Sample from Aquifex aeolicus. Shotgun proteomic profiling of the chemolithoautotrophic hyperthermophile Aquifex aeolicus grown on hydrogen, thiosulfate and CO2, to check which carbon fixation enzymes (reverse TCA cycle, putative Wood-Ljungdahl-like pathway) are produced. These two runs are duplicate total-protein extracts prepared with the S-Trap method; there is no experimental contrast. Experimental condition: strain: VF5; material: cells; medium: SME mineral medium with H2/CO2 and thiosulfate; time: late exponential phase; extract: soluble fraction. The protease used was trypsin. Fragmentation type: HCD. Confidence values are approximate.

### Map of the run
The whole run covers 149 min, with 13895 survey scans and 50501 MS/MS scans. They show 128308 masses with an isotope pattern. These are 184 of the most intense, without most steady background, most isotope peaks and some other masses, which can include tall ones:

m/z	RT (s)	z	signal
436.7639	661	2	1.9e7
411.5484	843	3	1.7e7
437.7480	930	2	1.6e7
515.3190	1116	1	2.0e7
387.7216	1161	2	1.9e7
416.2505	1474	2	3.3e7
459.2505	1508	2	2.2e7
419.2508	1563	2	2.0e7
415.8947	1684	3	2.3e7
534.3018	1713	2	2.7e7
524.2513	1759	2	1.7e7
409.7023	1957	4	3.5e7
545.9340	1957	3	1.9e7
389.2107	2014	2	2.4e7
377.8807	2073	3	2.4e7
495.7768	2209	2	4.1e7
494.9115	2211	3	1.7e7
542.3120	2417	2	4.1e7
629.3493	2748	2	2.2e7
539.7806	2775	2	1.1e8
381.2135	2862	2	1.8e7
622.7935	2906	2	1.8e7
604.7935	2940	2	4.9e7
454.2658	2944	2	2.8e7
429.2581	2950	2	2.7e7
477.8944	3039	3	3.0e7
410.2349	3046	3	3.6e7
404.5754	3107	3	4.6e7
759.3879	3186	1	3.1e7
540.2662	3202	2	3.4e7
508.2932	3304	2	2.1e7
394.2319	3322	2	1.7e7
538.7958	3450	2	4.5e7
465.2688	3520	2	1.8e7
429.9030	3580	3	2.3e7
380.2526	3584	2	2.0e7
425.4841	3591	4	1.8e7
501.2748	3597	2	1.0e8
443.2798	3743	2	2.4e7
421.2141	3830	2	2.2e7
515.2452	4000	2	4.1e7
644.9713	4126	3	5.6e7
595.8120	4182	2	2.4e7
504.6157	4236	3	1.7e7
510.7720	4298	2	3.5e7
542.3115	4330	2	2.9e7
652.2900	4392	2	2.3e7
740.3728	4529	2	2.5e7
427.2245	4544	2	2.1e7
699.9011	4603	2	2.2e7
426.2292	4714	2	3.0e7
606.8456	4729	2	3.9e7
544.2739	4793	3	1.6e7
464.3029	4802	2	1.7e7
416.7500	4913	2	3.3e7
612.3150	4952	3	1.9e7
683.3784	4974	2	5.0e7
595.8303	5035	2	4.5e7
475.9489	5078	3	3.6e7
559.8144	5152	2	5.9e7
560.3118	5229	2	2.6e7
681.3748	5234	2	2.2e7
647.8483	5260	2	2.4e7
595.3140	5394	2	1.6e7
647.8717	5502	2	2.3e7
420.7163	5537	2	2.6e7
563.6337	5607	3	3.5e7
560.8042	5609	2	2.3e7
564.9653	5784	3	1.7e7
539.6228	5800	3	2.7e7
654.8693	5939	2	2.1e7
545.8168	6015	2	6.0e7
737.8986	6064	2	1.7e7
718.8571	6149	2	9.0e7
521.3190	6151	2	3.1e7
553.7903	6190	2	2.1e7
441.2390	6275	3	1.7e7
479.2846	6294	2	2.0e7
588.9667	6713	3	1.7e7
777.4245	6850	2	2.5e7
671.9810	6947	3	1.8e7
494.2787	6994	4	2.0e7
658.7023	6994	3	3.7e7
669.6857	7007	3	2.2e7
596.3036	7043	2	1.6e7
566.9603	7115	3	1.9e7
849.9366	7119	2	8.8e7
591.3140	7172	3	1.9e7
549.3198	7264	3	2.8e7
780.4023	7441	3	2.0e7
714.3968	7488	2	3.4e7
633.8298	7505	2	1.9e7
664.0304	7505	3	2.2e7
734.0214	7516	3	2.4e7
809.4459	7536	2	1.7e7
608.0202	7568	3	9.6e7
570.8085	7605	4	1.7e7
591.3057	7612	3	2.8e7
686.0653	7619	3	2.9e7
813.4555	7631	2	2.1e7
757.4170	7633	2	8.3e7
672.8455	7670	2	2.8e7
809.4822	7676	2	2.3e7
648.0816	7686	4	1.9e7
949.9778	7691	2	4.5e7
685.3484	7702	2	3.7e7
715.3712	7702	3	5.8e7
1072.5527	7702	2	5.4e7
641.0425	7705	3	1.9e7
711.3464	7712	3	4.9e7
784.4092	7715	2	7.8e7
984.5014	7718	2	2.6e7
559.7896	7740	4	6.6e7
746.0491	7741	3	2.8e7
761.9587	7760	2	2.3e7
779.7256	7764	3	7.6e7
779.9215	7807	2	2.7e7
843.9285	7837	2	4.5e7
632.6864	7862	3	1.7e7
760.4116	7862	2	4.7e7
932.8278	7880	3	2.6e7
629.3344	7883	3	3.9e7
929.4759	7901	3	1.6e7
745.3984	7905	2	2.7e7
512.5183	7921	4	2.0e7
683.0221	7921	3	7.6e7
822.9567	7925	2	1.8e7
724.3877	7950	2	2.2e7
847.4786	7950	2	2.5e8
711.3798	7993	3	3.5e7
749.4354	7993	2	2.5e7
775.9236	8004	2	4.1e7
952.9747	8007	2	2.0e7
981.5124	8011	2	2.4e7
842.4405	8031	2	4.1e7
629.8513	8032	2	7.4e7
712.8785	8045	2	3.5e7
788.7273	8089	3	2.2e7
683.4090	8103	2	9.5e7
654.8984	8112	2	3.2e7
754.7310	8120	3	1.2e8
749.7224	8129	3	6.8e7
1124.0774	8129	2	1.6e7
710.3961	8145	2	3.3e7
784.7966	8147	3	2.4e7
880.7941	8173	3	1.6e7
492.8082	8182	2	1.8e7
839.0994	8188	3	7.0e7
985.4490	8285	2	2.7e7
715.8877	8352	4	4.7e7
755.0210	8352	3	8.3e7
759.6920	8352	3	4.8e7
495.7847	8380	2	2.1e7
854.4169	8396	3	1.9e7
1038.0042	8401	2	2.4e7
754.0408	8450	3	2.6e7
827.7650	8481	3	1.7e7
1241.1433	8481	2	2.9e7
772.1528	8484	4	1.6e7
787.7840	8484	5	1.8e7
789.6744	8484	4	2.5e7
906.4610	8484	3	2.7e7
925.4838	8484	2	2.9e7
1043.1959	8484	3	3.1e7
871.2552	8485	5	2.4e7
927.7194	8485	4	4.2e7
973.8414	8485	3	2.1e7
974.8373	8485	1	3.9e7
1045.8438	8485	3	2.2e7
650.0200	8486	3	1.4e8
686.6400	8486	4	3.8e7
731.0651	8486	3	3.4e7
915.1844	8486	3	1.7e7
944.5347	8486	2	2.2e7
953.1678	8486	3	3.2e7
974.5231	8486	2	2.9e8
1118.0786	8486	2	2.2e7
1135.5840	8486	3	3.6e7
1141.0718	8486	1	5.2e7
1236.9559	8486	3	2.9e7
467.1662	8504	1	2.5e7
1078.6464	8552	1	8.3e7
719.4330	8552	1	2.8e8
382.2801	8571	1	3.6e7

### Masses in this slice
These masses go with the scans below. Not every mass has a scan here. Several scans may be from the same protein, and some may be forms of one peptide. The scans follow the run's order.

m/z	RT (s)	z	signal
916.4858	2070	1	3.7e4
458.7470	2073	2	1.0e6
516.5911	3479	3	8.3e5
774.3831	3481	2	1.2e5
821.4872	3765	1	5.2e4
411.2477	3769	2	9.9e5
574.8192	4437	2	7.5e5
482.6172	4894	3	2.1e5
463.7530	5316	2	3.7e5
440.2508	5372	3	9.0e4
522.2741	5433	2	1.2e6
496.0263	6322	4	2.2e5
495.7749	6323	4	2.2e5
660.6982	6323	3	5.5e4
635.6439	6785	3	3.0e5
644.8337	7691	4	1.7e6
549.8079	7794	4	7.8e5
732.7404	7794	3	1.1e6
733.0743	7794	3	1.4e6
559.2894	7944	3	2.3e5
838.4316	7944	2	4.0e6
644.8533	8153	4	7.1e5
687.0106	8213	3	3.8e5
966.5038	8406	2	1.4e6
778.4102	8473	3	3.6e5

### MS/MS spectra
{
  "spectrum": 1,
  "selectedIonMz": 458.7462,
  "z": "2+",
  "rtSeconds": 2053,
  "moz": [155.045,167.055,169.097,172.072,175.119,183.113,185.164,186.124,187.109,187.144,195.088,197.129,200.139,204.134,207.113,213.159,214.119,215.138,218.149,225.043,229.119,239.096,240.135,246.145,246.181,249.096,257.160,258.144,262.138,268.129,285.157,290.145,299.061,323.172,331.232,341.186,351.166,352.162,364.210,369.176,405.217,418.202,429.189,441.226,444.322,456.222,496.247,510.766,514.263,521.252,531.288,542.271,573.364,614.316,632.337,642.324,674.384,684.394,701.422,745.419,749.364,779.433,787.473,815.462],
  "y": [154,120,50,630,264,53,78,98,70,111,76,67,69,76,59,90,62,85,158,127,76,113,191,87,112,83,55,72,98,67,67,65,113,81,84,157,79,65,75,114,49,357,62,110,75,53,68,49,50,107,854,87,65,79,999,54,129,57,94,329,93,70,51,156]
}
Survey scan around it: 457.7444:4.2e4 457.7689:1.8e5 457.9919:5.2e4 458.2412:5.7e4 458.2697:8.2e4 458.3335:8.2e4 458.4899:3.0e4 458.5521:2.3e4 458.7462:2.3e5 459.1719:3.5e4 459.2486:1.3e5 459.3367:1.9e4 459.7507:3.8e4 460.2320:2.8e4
Leading candidate: GNLTLQDR
Chance of being right: 99%
Protein: Bifunctional purine biosynthesis protein PurH (purH, O67775)
Annotated peaks: 632.337 = y5 | 531.288 = y4 | 172.072 = b2 | 418.202 = y3 | 745.419 = y6 | 175.119 = y1 | 155.045 = b2-NH3 | 369.176 = b4-NH3 | 187.144 = LT-CO internal | 215.138 = LT internal | 364.210 = y6-H2O(2+) | 268.129 = b3-NH3 | 197.129 = LT-H2O internal | 285.157 = b3 | 290.145 = y2 | 257.160 = a3 | 514.263 = y4-NH3
Likely co-fragmented peptide: VNQELIAK [z=2] - 214.119 = b2 | 218.149 = y2 | 331.232 = y3 | 444.322 = y4 | 573.364 = y5 | 701.422 = y6 | 815.462 = y7

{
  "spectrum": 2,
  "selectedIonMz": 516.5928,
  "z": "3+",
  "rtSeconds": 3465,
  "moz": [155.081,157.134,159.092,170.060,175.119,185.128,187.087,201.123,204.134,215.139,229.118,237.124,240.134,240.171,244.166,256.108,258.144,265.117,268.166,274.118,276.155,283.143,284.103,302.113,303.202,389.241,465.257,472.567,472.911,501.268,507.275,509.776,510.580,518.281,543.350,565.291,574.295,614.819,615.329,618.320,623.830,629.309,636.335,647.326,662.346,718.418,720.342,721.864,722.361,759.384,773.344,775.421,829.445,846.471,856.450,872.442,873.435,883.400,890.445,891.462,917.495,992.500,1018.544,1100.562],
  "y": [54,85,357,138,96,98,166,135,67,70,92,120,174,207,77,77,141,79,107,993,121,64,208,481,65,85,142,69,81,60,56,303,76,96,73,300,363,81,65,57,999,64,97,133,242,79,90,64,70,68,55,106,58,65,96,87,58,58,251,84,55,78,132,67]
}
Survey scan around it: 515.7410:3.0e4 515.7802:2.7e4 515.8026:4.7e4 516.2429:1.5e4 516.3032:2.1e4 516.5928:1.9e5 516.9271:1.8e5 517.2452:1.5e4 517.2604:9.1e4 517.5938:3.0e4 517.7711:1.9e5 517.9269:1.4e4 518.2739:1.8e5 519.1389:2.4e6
Leading candidate: DWVEKDKEEIEK
Chance of being right: 99%
Protein: Bifunctional purine biosynthesis protein PurH (purH, O67775)
Annotated peaks: 623.830 = y10(2+) | 274.118 = a2 | 302.113 = b2 | 574.295 = y9(2+) | 159.092 = immonium W | 509.776 = y8(2+) | 565.291 = y9-H2O(2+) | 890.445 = y7 | 284.103 = b2-H2O | 258.144 = y2-H2O | 201.123 = VE-CO internal | 647.326 = y5 | 1018.544 = y8 | 276.155 = y2 | 775.421 = y6 | 518.281 = y4 | 229.118 = VE internal | 872.442 = y7-H2O | 389.241 = y3 | 614.819 = y10-H2O(2+) | 629.309 = y5-H2O | 501.268 = y8-NH3(2+) | 773.344 = b6

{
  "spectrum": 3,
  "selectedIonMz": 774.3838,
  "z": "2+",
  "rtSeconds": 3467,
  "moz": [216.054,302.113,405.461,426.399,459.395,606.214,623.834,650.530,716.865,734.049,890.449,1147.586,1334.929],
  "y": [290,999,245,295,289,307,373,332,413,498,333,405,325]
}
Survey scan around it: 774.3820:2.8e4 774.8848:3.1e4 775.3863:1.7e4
Same neutral mass as scan 2, at another charge and at about the same time. Recurring here: scan 2's b2, y7 and y10(2+).
Leading candidate: DWVEKDKEEIEK
Chance of being right: 90%
Protein: Bifunctional purine biosynthesis protein PurH (purH, O67775)
Annotated peaks: 302.113 = b2 | 716.865 = y11(2+) | 1147.586 = y9 | 623.834 = y10(2+) | 890.449 = y7

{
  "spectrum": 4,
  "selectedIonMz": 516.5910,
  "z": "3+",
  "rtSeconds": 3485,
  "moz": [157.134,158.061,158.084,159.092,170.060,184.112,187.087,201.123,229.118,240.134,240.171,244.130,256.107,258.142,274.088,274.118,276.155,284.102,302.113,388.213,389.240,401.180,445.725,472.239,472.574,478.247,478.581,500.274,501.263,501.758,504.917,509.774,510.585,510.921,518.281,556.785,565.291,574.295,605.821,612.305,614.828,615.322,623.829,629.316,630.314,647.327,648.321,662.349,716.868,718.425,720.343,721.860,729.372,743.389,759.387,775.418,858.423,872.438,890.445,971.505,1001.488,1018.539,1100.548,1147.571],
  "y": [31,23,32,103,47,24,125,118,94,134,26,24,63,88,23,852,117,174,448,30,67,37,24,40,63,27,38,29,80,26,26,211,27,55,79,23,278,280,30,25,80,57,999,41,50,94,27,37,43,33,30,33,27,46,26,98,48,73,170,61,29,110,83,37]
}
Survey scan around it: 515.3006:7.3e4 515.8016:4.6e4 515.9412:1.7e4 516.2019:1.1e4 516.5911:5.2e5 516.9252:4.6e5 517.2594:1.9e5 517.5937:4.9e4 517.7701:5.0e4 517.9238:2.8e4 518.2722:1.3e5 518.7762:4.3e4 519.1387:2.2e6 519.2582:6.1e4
Same neutral mass as scan 3, in a different charge state and at about the same time. The peaks in common include that scan's b2, y7, y10(2+) and y11(2+).
Leading candidate: DWVEKDKEEIEK
Chance of being right: 99%
Protein: Bifunctional purine biosynthesis protein PurH (purH, O67775)
Annotated peaks: 623.829 = y10(2+) | 274.118 = a2 | 302.113 = b2 | 574.295 = y9(2+) | 565.291 = y9-H2O(2+) | 509.774 = y8(2+) | 284.102 = b2-H2O | 890.445 = y7 | 201.123 = VE-CO internal | 276.155 = y2 | 1018.539 = y8 | 159.092 = immonium W | 775.418 = y6 | 229.118 = VE internal | 647.327 = y5 | 258.142 = y2-H2O | 614.828 = y10-H2O(2+) | 501.263 = EKDK internal | 518.281 = y4 | 872.438 = y7-H2O | 389.240 = y3 | 615.322 = y10-NH3(2+) | 716.868 = y11(2+) | 629.316 = y5-H2O | 472.239 = VEKD internal | 478.581 = y11(3+) isotope | 401.180 = b3 | 388.213 = y6(2+) | 500.274 = y4-H2O | 478.247 = y11(3+) | 510.585 = prec-H2O(3+) | 445.725 = y7(2+) | 244.130 = KD internal

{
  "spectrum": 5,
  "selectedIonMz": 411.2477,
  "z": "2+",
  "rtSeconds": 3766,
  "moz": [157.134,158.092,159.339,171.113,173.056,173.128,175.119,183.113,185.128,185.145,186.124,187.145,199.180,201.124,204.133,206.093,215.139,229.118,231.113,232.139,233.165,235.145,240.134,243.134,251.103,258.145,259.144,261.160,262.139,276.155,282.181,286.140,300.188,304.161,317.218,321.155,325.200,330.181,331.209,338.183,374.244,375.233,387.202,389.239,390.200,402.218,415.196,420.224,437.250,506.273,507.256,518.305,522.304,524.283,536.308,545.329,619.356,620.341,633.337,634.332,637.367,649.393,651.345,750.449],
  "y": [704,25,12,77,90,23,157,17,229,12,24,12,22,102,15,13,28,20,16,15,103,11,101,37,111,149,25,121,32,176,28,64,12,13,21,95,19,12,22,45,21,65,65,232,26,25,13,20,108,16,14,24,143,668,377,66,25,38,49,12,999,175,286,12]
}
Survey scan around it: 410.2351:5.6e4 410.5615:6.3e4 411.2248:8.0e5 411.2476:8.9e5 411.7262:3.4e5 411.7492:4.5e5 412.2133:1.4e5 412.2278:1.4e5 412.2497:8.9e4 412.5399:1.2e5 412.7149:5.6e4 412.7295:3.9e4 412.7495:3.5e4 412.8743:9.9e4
Leading candidate: AIISVYR
Chance of being right: 98%
Protein: Bifunctional purine biosynthesis protein PurH (purH, O67775)
Annotated peaks: 637.367 = y5 | 157.134 = a2 | 524.283 = y4 | 185.128 = b2 | 175.119 = y1 | 437.250 = y3 | 201.124 = IS internal | 321.155 = y2-NH3 | 338.183 = y2 | 620.341 = y5-NH3 | 158.092 = y1-NH3 | 619.356 = y5-H2O | 173.128 = IS-CO internal | 420.224 = y3-NH3 | 183.113 = IS-H2O internal | 506.273 = y4-H2O | 507.256 = y4-NH3 | 750.449 = y6

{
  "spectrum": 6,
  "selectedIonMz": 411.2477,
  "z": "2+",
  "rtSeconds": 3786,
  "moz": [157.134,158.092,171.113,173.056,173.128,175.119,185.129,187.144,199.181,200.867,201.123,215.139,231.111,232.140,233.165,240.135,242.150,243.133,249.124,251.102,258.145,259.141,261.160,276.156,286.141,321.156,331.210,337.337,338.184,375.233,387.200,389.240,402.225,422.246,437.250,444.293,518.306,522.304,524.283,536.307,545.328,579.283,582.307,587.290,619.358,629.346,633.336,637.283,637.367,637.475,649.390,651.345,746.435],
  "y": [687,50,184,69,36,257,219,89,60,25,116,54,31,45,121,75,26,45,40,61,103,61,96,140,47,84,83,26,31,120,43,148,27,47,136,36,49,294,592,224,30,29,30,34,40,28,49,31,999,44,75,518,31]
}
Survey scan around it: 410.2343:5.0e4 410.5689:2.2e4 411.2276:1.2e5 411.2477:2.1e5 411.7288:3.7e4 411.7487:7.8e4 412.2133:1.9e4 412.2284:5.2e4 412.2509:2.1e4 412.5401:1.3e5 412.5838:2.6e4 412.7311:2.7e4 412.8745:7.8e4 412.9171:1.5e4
The same precursor as scan 5 and at about the same time. Shared peaks include scan 5's b2, y1, y2, y3, y4 and y5.
Leading candidate: AIISVYR
Chance of being right: 98%
Protein: Bifunctional purine biosynthesis protein PurH (purH, O67775)
Annotated peaks: 637.367 = y5 | 157.134 = a2 | 524.283 = y4 | 175.119 = y1 | 185.129 = b2 | 437.250 = y3 | 201.123 = IS internal | 321.156 = y2-NH3 | 158.092 = y1-NH3 | 619.358 = y5-H2O | 173.128 = IS-CO internal | 338.184 = y2

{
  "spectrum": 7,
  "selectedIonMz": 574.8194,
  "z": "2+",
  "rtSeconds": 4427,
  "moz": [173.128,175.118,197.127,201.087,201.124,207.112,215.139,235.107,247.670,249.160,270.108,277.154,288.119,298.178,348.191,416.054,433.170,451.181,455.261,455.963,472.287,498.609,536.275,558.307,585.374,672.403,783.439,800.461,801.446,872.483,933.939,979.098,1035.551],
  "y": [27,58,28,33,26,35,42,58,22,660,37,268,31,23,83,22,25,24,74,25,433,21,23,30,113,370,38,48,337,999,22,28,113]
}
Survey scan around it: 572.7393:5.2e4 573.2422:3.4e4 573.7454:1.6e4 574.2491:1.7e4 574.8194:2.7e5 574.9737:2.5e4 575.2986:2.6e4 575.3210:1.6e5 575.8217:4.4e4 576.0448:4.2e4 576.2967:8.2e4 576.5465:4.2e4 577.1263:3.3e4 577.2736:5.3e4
Leading candidate: LYAESIPVTR
Chance of being right: 99%
Protein: Uncharacterized protein aq_616 (aq_616, O66868)
Annotated peaks: 872.483 = y8 | 249.160 = a2 | 472.287 = y4 | 672.403 = y6 | 801.446 = y7 | 277.154 = b2 | 1035.551 = y9 | 585.374 = y5 | 348.191 = b3 | 455.261 = y4-NH3 | 235.107 = YA internal | 175.118 = y1 | 783.439 = y7-H2O | 270.108 = AES-H2O internal | 207.112 = YA-CO internal | 201.087 = AE internal | 288.119 = AES internal | 197.127 = PV internal | 173.128 = SI-CO internal | 201.124 = SI internal | 451.181 = YAES internal | 298.178 = SIP internal

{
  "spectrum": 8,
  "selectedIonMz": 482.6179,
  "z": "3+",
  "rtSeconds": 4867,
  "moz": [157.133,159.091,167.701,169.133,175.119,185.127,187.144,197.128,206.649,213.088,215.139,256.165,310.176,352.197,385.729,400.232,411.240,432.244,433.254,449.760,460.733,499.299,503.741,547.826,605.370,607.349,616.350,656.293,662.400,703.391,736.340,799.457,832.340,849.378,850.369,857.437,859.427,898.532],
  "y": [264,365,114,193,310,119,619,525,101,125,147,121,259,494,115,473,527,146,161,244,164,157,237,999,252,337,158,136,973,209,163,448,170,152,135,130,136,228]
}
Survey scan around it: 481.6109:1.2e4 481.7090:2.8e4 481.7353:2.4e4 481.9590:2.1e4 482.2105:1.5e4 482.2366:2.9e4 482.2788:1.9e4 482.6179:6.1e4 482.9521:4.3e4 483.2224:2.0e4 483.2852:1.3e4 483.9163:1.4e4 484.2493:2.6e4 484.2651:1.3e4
Leading candidate: TLHPVVHGGILFR
Chance of being right: 99%
Protein: Bifunctional purine biosynthesis protein PurH (purH, O67775)
Annotated peaks: 547.826 = y10(2+) | 662.400 = y6 | 187.144 = a2 | 411.240 = y11(3+) | 197.128 = b2-H2O | 352.197 = b3 | 400.232 = y7(2+) | 799.457 = y7 | 175.119 = y1 | 605.370 = y5 | 449.760 = y8(2+) | 898.532 = y8 | 433.254 = HPVV internal | 616.350 = y11(2+) | 499.299 = y9(2+) | 215.139 = b2

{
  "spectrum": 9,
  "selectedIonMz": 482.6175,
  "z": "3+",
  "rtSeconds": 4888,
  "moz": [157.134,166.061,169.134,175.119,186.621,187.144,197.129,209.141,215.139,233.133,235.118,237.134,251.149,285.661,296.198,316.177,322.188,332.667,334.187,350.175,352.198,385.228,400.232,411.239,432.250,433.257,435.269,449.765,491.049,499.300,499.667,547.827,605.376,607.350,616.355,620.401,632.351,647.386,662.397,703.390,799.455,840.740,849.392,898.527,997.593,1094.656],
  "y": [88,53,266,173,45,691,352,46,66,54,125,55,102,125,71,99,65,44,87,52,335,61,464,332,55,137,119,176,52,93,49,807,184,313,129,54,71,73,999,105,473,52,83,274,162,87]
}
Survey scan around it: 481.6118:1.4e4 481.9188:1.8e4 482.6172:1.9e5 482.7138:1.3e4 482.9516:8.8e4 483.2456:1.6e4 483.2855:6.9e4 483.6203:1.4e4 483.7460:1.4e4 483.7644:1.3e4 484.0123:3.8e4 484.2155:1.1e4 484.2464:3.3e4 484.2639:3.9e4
The same precursor as scan 8 and at about the same time. Recurring here: that scan's y7, y7(2+), y8, y8(2+), y9(2+), y10(2+), y11(2+) and y11(3+).
Leading candidate: TLHPVVHGGILFR
Chance of being right: 99%
Protein: Bifunctional purine biosynthesis protein PurH (purH, O67775)
Annotated peaks: 662.397 = y6 | 547.827 = y10(2+) | 187.144 = a2 | 799.455 = y7 | 400.232 = y7(2+) | 197.129 = b2-H2O | 352.198 = b3 | 411.239 = y11(3+) | 898.527 = y8 | 605.376 = y5 | 449.765 = y8(2+) | 175.119 = y1 | 997.593 = y9 | 433.257 = HPVV internal | 616.355 = y11(2+) | 235.118 = HP internal | 435.269 = y3 | 251.149 = LH internal | 499.300 = y9(2+) | 334.187 = b3-H2O | 647.386 = b6 | 296.198 = PVV internal | 215.139 = b2 | 322.188 = y2 | 237.134 = VH internal | 209.141 = VH-CO internal

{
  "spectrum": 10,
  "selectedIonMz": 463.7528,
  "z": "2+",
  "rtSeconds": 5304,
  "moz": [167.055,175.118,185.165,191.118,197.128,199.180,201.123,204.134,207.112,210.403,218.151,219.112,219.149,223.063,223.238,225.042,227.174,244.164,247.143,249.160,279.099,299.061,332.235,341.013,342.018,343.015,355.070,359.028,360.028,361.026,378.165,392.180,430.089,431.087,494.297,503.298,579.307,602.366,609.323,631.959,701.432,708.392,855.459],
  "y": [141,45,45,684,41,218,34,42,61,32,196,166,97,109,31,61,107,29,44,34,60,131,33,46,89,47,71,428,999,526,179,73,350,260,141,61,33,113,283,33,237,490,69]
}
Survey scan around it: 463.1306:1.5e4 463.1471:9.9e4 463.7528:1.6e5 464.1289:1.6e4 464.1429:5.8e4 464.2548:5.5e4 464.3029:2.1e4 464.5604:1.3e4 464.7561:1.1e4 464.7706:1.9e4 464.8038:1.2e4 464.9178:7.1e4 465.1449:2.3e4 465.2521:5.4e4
Leading candidate: AFVDYLAK
Chance of being right: 99%
Protein: Uncharacterized protein aq_616 (aq_616, O66868)
Annotated peaks: 191.118 = a2 | 708.392 = y6 | 609.323 = y5 | 218.151 = y2 | 378.165 = VDY internal | 219.112 = b2 | 494.297 = y4 | 392.180 = DYL internal | 855.459 = y7 | 201.123 = y2-NH3

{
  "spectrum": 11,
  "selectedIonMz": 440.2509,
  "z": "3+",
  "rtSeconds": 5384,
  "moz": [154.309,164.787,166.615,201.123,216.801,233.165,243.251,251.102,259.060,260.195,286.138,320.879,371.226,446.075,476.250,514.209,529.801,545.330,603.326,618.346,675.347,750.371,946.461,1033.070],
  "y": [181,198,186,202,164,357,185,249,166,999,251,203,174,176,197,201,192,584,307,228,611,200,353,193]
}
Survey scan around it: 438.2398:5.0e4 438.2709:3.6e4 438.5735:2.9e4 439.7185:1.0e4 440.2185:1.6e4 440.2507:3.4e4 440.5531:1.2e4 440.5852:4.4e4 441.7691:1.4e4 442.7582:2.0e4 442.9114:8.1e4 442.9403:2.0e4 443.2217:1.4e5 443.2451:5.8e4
Leading candidate: LFREEVGLDIK
Chance of being right: 99%
Protein: Uncharacterized protein aq_616 (aq_616, O66868)
Annotated peaks: 260.195 = y2 | 675.347 = b5 | 545.330 = y5 | 233.165 = a2 | 603.326 = y10(2+) | 286.138 = EVG internal | 529.801 = y9(2+)

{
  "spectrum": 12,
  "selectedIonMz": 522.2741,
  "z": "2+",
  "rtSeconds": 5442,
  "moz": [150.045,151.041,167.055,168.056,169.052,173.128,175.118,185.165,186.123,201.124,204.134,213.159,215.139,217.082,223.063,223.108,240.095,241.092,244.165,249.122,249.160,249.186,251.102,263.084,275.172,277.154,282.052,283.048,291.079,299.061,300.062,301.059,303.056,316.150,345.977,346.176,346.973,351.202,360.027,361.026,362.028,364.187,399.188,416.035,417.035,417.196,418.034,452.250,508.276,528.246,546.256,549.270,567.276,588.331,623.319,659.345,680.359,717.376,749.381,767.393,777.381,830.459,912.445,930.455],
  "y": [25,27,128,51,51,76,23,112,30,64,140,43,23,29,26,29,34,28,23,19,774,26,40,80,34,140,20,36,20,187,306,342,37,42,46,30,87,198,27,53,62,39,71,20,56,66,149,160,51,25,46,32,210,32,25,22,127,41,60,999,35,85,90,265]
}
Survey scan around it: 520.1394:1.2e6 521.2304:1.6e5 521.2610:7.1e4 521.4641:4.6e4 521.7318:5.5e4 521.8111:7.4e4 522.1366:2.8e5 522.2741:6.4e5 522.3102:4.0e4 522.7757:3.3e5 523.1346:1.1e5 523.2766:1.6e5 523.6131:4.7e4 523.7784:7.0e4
Leading candidate: LYSIDTFGK
Chance of being right: 99%
Protein: Bifunctional purine biosynthesis protein PurH (purH, O67775)
Annotated peaks: 767.393 = y7 | 249.160 = a2 | 930.455 = y8 | 567.276 = y5 | 351.202 = y3 | 452.250 = y4 | 204.134 = y2 | 277.154 = b2 | 680.359 = y6 | 912.445 = y8-H2O | 173.128 = SI-CO internal | 417.196 = SIDT internal | 201.124 = SI internal | 749.381 = y7-H2O | 316.150 = SID internal | 251.102 = YS internal | 364.187 = b3 | 549.270 = y5-H2O | 186.123 = y2-H2O | 346.176 = b3-H2O | 217.082 = DT internal | 223.108 = YS-CO internal | 249.122 = TF internal

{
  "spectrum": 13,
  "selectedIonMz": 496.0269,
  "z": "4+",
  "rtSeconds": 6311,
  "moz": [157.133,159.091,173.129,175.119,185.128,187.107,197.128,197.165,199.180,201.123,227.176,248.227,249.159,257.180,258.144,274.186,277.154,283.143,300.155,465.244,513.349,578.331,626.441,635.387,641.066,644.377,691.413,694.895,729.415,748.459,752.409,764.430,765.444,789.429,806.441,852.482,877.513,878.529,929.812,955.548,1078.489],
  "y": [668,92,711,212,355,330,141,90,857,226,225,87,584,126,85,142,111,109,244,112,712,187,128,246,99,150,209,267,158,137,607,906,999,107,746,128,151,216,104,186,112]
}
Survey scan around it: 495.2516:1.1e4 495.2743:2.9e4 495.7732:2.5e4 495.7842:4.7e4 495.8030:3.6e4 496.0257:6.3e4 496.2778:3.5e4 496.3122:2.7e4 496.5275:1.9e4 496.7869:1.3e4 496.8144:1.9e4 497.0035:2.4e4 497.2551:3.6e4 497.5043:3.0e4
Leading candidate: LYSIDTFGKEEALPLKR as its M+1 isotope
Chance of being right: 99%
Protein: Bifunctional purine biosynthesis protein PurH (purH, O67775)
Annotated peaks: 513.349 = y4 | 752.409 = y13(2+) | 249.159 = a2 | 694.895 = y12(2+) | 175.119 = y1 | 955.548 = y8 | 644.377 = y11(2+) | 852.482 = y15(2+) | 626.441 = y5 | 257.180 = y4(2+) | 277.154 = b2

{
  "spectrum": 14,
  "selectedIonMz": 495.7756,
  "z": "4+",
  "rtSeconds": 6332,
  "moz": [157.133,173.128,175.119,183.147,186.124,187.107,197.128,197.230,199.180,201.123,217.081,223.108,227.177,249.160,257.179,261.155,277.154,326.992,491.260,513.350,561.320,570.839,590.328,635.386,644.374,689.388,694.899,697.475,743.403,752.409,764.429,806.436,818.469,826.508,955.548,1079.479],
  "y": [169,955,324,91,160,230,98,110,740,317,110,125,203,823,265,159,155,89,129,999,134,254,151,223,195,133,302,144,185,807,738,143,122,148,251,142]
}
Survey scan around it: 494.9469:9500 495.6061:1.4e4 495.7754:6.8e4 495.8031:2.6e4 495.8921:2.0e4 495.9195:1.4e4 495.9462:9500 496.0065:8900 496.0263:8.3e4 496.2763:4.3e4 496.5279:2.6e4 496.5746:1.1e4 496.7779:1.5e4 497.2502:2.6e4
Leading candidate: LYSIDTFGKEEALPLKR
Chance of being right: 99%
Protein: Bifunctional purine biosynthesis protein PurH (purH, O67775)
Annotated peaks: 513.350 = y4 | 173.128 = SI-CO internal | 249.160 = a2 | 752.409 = y13(2+) | 175.119 = y1 | 201.123 = SI internal | 694.899 = y12(2+) | 257.179 = y4(2+) | 570.839 = y10(2+) | 955.548 = y8 | 644.374 = y11(2+) | 743.403 = y13-H2O(2+) | 186.124 = GK internal | 277.154 = b2 | 826.508 = y7 | 697.475 = y6 | 217.081 = DT internal

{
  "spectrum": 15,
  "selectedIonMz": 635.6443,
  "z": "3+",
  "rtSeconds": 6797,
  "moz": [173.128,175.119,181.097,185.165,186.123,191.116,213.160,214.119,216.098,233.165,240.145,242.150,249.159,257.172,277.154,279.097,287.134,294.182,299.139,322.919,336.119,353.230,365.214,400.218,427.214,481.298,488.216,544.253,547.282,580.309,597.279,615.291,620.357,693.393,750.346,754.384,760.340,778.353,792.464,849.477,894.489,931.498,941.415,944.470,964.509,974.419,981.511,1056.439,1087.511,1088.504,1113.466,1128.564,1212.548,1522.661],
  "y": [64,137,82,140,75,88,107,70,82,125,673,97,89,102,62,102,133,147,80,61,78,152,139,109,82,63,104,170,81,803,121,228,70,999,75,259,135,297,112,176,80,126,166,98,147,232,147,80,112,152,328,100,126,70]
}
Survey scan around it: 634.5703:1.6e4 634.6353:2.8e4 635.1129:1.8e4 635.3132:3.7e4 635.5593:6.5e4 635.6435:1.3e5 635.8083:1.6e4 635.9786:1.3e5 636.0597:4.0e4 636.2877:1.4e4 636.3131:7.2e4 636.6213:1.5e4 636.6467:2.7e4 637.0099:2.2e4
Leading candidate: AFSHTAYYDGVISQAFK
Chance of being right: 99%
Protein: Bifunctional purine biosynthesis protein PurH (purH, O67775)
Annotated peaks: 693.393 = y6 | 580.309 = y5 | 1113.466 = b10 | 778.353 = b7 | 615.291 = b6 | 849.477 = y8 | 544.253 = b5 | 941.415 = b8 | 964.509 = y9 | 294.182 = y2 | 185.165 = VI-CO internal | 365.214 = y3 | 760.340 = b7-H2O | 287.134 = SQA internal | 1212.548 = b11 | 597.279 = b6-H2O | 792.464 = y7 | 400.218 = ISQA internal | 213.160 = VI internal | 279.097 = YD internal | 191.116 = a2 | 216.098 = SQ internal | 299.139 = b6-H2O(2+) | 1056.439 = b9 | 336.119 = YDG internal | 277.154 = y2-NH3

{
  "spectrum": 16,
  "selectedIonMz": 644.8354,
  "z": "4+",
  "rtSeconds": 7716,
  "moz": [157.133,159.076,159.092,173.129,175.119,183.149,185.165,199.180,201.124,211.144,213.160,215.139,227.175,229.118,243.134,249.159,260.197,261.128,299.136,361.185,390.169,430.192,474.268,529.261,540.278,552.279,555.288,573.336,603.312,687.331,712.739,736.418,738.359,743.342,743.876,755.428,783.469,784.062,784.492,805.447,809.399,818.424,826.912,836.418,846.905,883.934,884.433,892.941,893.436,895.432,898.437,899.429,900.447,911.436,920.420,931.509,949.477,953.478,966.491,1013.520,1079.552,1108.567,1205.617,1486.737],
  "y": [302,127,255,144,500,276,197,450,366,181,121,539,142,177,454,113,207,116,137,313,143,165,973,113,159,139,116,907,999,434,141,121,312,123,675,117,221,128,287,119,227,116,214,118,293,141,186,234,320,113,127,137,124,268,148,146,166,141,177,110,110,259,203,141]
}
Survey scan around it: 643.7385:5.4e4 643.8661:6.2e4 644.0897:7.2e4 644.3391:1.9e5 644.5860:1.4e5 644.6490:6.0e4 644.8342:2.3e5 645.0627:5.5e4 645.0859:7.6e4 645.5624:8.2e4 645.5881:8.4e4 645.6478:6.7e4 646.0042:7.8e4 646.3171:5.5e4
Leading candidate: LEEELLKAEEALPPLDEELHQK as its M+3 isotope
Chance of being right: 50%
Protein: Uncharacterized protein aq_616 (aq_616, O66868), if the peptide is right
Annotated peaks: 603.312 = y10(2+) | 215.139 = a2 | 243.134 = b2 | 1108.567 = y9 | 1205.617 = y10 | 898.437 = y7

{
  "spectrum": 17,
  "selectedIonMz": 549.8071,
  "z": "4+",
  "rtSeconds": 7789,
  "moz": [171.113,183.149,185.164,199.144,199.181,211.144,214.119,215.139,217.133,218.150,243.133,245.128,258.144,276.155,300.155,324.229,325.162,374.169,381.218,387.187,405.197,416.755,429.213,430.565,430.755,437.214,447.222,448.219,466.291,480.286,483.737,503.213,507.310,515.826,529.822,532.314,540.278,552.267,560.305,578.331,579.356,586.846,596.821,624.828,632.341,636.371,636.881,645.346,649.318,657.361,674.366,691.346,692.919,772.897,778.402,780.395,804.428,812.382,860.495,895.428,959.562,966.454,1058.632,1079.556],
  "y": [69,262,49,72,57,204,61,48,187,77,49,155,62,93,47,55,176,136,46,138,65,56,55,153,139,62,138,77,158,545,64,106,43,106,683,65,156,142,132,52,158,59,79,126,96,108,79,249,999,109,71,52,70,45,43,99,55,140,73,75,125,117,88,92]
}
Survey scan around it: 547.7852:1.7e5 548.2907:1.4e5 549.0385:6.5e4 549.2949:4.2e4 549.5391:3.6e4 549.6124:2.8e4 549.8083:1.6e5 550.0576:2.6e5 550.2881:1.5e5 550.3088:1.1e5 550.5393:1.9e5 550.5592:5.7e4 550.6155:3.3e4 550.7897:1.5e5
Leading candidate: HGIKPIDVVVVNLYPFEEK
Chance of being right: 99%
Protein: Bifunctional purine biosynthesis protein PurH (purH, O67775)
Annotated peaks: 649.318 = y5 | 529.822 = b10(2+) | 480.286 = b9(2+) | 183.149 = PI-CO internal | 211.144 = PI internal | 217.133 = PF-CO internal | 325.162 = y5(2+) | 579.356 = b11(2+) | 245.128 = PF internal | 552.267 = y4 | 812.382 = y6 | 430.755 = b8(2+) | 387.187 = y3-H2O | 374.169 = PFE internal | 959.562 = b9 | 636.371 = b12(2+) | 503.213 = PFEE internal | 276.155 = y2 | 1058.632 = b10 | 860.495 = b8 | 199.144 = VV internal | 692.919 = b13(2+) | 171.113 = GI internal | 405.197 = y3 | 258.144 = y2-H2O | 214.119 = VN internal | 381.218 = b7(2+)

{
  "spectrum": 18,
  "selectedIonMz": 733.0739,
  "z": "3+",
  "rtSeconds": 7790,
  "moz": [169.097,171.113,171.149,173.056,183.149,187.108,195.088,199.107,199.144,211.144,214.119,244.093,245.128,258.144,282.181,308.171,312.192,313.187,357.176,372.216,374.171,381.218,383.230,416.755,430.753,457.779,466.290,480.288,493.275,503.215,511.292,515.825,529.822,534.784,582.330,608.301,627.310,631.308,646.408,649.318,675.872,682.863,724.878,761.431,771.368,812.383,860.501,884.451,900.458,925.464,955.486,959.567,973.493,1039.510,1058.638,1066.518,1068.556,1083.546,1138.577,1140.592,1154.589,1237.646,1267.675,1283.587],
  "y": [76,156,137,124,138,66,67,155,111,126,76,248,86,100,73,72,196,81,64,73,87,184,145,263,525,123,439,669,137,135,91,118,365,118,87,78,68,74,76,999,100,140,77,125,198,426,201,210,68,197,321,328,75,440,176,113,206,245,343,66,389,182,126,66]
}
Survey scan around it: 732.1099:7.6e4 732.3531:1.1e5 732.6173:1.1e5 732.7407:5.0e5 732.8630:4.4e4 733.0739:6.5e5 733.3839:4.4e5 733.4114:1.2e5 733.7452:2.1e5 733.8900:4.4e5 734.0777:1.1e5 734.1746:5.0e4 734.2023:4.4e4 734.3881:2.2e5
Leading candidate: HGIKPIDVVVVNLYPFEEK as its M+1 isotope
Chance of being right: 99%
Protein: Bifunctional purine biosynthesis protein PurH (purH, O67775)
Annotated peaks: 649.318 = y5 | 480.288 = b9(2+) | 430.753 = b8(2+) | 1039.510 = y8 | 812.383 = y6 | 529.822 = b10(2+) | 1138.577 = y9 | 959.567 = b9 | 860.501 = b8 | 925.464 = y7 | 381.218 = b7(2+) | 1237.646 = y10 | 1058.638 = b10 | 171.113 = GI internal | 183.149 = PI-CO internal | 171.149 = VV-CO internal | 503.215 = PFEE internal | 211.144 = PI internal | 761.431 = b7 | 199.144 = VV internal | 258.144 = y2-H2O | 374.171 = PFE internal | 245.128 = PF internal | 313.187 = VVN internal | 646.408 = b6 | 214.119 = VN internal | 631.308 = y5-H2O | 372.216 = b7-H2O(2+) | 308.171 = b3 | 195.088 = b2

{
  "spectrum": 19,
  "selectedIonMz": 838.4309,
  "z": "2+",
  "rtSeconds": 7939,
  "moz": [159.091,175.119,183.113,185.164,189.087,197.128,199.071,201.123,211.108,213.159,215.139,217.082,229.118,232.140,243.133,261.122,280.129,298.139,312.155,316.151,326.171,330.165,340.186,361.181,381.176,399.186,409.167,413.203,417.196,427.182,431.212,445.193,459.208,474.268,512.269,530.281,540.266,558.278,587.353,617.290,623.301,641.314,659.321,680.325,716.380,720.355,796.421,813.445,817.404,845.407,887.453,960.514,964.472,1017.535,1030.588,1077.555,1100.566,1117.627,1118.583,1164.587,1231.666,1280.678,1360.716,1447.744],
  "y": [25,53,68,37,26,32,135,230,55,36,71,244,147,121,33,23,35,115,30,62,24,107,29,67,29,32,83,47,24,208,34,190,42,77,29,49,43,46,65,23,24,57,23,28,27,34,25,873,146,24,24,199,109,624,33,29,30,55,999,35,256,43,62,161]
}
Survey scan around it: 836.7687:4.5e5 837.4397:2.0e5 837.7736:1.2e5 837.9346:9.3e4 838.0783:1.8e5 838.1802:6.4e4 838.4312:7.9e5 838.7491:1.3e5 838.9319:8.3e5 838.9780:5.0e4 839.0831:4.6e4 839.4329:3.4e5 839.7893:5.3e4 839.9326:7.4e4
Leading candidate: EVSEITGFPEILEGR
Chance of being right: 99%
Protein: Bifunctional purine biosynthesis protein PurH (purH, O67775)
Annotated peaks: 1118.583 = y10 | 813.445 = y7 | 1017.535 = y9 | 1231.666 = y11 | 217.082 = SE internal | 201.123 = a2 | 427.182 = b4-H2O | 960.514 = y8 | 445.193 = b4 | 1447.744 = y13 | 229.118 = b2 | 199.071 = SE-H2O internal | 232.140 = y2 | 298.139 = b3-H2O | 330.165 = SEI internal | 474.268 = y4 | 215.139 = IT internal | 361.181 = y3 | 587.353 = y5 | 1360.716 = y12 | 316.151 = b3 | 641.314 = b6-H2O | 211.108 = b2-H2O | 175.119 = y1 | 530.281 = a5 | 558.278 = b5 | 540.266 = b5-H2O | 431.212 = SEIT internal | 243.133 = EI internal | 197.128 = IT-H2O internal | 312.155 = SEI-H2O internal | 1100.566 = y10-H2O | 340.186 = PEI internal | 189.087 = SE-CO internal | 796.421 = y7-NH3 | 845.407 = b8-H2O | 417.196 = a4 | 659.321 = b6

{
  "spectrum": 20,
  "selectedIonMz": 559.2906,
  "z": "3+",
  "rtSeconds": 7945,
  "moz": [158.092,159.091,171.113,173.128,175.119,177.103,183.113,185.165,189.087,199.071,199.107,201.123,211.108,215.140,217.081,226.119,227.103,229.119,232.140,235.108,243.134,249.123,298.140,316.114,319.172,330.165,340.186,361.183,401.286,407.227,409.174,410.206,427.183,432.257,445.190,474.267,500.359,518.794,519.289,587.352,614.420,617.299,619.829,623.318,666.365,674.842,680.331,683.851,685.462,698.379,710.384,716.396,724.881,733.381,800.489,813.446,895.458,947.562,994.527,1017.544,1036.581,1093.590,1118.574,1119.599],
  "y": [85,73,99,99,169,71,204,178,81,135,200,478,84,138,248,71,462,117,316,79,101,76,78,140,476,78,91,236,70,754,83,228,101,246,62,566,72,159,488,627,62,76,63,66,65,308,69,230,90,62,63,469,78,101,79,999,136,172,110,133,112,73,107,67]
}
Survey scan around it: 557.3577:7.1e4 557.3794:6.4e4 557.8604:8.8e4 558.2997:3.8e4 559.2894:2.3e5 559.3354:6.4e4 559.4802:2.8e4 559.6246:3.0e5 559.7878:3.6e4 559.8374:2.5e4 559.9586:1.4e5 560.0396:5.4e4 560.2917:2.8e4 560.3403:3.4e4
Same neutral mass as scan 19, in a different charge state and at about the same time. Recurring here: scan 19's y1, y2, y3, y4, y5, y7, y9 and y10.
Leading candidate: EVSEITGFPEILEGR
Chance of being right: 99%
Protein: Bifunctional purine biosynthesis protein PurH (purH, O67775)
Annotated peaks: 813.446 = y7 | 407.227 = y7(2+) | 587.352 = y5 | 474.267 = y4 | 201.123 = a2 | 716.396 = y6 | 227.103 = PE internal | 232.140 = y2 | 217.081 = SE internal | 361.183 = y3 | 199.107 = PE-CO internal | 175.119 = y1 | 215.140 = IT internal | 199.071 = SE-H2O internal | 1017.544 = y9 | 229.119 = b2 | 1118.574 = y10 | 243.134 = EI internal | 427.183 = b4-H2O | 340.186 = PEI internal | 158.092 = y1-NH3 | 211.108 = b2-H2O | 189.087 = SE-CO internal | 330.165 = SEI internal | 298.140 = b3-H2O | 445.190 = b4 | 698.379 = y6-H2O

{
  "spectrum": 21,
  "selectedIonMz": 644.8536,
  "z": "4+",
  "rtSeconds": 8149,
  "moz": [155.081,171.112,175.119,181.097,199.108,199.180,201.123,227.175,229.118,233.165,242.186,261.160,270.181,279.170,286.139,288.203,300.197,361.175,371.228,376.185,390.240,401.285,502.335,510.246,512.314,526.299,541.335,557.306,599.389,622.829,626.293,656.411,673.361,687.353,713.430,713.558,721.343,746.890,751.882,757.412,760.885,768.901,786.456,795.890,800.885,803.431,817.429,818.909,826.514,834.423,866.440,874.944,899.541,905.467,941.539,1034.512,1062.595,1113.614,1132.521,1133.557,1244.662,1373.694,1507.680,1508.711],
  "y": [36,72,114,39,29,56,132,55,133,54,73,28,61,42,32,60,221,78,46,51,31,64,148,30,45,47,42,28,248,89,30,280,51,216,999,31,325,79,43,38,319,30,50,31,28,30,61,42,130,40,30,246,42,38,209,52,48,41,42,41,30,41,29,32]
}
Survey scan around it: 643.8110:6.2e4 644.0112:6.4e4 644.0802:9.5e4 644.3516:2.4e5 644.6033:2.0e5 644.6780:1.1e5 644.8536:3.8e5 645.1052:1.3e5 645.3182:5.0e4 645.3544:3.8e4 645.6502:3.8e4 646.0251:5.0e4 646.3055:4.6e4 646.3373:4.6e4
Leading candidate: LKEGLTDKDLMEFIDIGGPTLIR as its M+2 isotope
Chance of being right: 99%
Protein: Bifunctional purine biosynthesis protein PurH (purH, O67775)
Annotated peaks: 713.430 = y7 | 760.885 = b13(2+) | 656.411 = y6 | 599.389 = y5 | 874.944 = b15(2+) | 300.197 = y5(2+) | 687.353 = b12(2+) | 941.539 = y9 | 502.335 = y4 | 229.118 = DL internal | 201.123 = DL-CO internal | 826.514 = y8 | 175.119 = y1 | 622.829 = b11(2+) | 242.186 = b2 | 171.112 = GL internal | 401.285 = y3 | 817.429 = b14(2+) | 288.203 = y2 | 199.180 = LI-CO internal | 227.175 = LI internal | 233.165 = FI-CO internal | 376.185 = FID internal | 371.228 = b3 | 751.882 = b13-H2O(2+) | 541.335 = b5 | 1113.614 = b10 | 1373.694 = b12 | 181.097 = PT-H2O internal | 757.412 = b7 | 155.081 = GP internal | 286.139 = DIG internal | 1244.662 = b11 | 199.108 = PT internal | 261.160 = FI internal | 557.306 = b10(2+)

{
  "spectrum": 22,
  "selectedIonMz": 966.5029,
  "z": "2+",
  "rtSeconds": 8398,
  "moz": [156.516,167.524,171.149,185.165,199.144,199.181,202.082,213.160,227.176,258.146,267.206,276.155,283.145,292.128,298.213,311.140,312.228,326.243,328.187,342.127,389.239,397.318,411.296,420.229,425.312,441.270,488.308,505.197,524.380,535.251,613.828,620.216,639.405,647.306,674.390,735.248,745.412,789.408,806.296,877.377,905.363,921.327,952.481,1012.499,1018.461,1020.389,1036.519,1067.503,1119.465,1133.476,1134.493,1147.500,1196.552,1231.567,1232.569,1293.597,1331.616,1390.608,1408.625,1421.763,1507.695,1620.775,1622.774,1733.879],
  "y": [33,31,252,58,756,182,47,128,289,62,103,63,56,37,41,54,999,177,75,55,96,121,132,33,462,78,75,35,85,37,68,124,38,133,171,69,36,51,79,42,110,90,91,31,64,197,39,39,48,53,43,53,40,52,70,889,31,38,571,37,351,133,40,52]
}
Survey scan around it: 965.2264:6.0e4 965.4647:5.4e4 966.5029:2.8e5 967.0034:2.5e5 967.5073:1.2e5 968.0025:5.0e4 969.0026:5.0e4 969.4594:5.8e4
Leading candidate: VVILVDPEDYDWVIEK
Chance of being right: 99%
Protein: Bifunctional purine biosynthesis protein PurH (purH, O67775)
Annotated peaks: 312.228 = b3 | 1293.597 = y10 | 199.144 = b2 | 1408.625 = y11 | 425.312 = b4 | 1507.695 = y12 | 227.176 = IL internal | 171.149 = a2 | 199.181 = IL-CO internal | 326.243 = VIL internal | 674.390 = y5 | 1620.775 = y13 | 647.306 = y10(2+) | 213.160 = VI internal | 620.216 = PEDYD internal | 397.318 = a4 | 389.239 = y3 | 952.481 = y7 | 524.380 = b5 | 806.296 = PEDYDW internal | 441.270 = ILVD internal | 488.308 = y4 | 328.187 = LVD internal | 276.155 = y2 | 258.146 = y2-H2O | 185.165 = VI-CO internal | 342.127 = DPE internal | 789.408 = y6 | 1196.552 = y9 | 1067.503 = y8 | 639.405 = b6 | 1390.608 = y11-H2O

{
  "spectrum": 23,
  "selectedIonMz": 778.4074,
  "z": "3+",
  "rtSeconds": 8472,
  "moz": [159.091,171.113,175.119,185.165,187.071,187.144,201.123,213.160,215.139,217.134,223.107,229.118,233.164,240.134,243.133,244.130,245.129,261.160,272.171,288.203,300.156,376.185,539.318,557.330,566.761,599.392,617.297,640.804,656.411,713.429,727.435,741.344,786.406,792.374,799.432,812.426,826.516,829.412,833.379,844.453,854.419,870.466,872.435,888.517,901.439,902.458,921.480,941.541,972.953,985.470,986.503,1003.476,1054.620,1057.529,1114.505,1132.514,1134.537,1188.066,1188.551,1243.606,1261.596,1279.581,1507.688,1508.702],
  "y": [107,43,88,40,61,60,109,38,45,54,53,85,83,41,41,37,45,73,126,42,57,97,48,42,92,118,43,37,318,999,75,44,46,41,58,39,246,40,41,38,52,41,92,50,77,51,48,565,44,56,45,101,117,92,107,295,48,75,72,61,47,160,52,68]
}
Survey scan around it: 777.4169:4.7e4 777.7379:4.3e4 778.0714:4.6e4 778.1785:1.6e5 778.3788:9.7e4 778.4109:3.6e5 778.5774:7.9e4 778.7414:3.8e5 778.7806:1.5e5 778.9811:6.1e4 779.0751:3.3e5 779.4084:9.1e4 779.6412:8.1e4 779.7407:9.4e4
Leading candidate: EGLTDKDLMEFIDIGGPTLIR
Chance of being right: 99%
Protein: Bifunctional purine biosynthesis protein PurH (purH, O67775)
Annotated peaks: 713.429 = y7 | 941.541 = y9 | 656.411 = y6 | 1132.514 = b10 | 826.516 = y8 | 1279.581 = b11 | 599.392 = y5 | 1054.620 = y10 | 201.123 = DL-CO internal | 1114.505 = b10-H2O | 1003.476 = b9 | 376.185 = FID internal | 872.435 = b8 | 566.761 = b10(2+) | 175.119 = y1 | 229.118 = DL internal | 233.164 = FI-CO internal | 261.160 = FI internal | 1508.702 = b13 isotope | 187.071 = b2 | 187.144 = LT-CO internal | 300.156 = b3 | 985.470 = b9-H2O | 1507.688 = b13 | 854.419 = b8-H2O | 1261.596 = b11-H2O | 215.139 = LT internal | 741.344 = b7-H2O | 171.113 = GL internal | 288.203 = y2 | 244.130 = DK internal

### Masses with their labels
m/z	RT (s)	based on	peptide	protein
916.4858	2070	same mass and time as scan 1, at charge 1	GNLTLQDR	purH
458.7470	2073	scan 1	GNLTLQDR	purH
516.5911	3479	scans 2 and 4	DWVEKDKEEIEK	purH
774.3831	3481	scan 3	DWVEKDKEEIEK	purH
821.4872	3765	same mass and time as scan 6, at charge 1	AIISVYR	purH
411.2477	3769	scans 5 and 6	AIISVYR	purH
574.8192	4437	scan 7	LYAESIPVTR	aq_616
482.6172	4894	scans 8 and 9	TLHPVVHGGILFR	purH
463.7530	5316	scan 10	AFVDYLAK	aq_616
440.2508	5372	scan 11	LFREEVGLDIK	aq_616
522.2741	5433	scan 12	LYSIDTFGK	purH
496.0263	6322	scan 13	LYSIDTFGKEEALPLKR as its M+1 isotope	purH
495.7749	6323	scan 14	LYSIDTFGKEEALPLKR	purH
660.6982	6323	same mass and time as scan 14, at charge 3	LYSIDTFGKEEALPLKR	purH
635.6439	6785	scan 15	AFSHTAYYDGVISQAFK	purH
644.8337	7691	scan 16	LEEELLKAEEALPPLDEELHQK as its M+3 isotope (uncertain)	aq_616, if the peptide is right
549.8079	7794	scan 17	HGIKPIDVVVVNLYPFEEK	purH
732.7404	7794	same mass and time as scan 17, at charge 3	HGIKPIDVVVVNLYPFEEK	purH
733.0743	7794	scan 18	HGIKPIDVVVVNLYPFEEK as its M+1 isotope	purH
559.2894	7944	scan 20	EVSEITGFPEILEGR	purH
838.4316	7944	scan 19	EVSEITGFPEILEGR	purH
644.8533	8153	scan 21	LKEGLTDKDLMEFIDIGGPTLIR as its M+2 isotope	purH
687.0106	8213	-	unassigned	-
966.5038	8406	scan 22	VVILVDPEDYDWVIEK	purH
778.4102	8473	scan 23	EGLTDKDLMEFIDIGGPTLIR	purH

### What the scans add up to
- Scans 1, 2, 3, 4, 5, 6, 8, 9, 12, 13, 14, 15, 17, 18, 19, 20, 21, 22 and 23: 12 peptides of Bifunctional purine biosynthesis protein PurH (purH, O67775). These scans cover residues 3-9, 46-60, 63-129, 138-153, 157-164, 171-187 and 189-205 of its 506 residues.
- Scans 7, 10 and 11: 3 peptides of Uncharacterized protein aq_616 (aq_616, O66868). These scans cover residues 22-32, 97-104 and 151-160 of its 167 residues. Scan 16 may belong here too.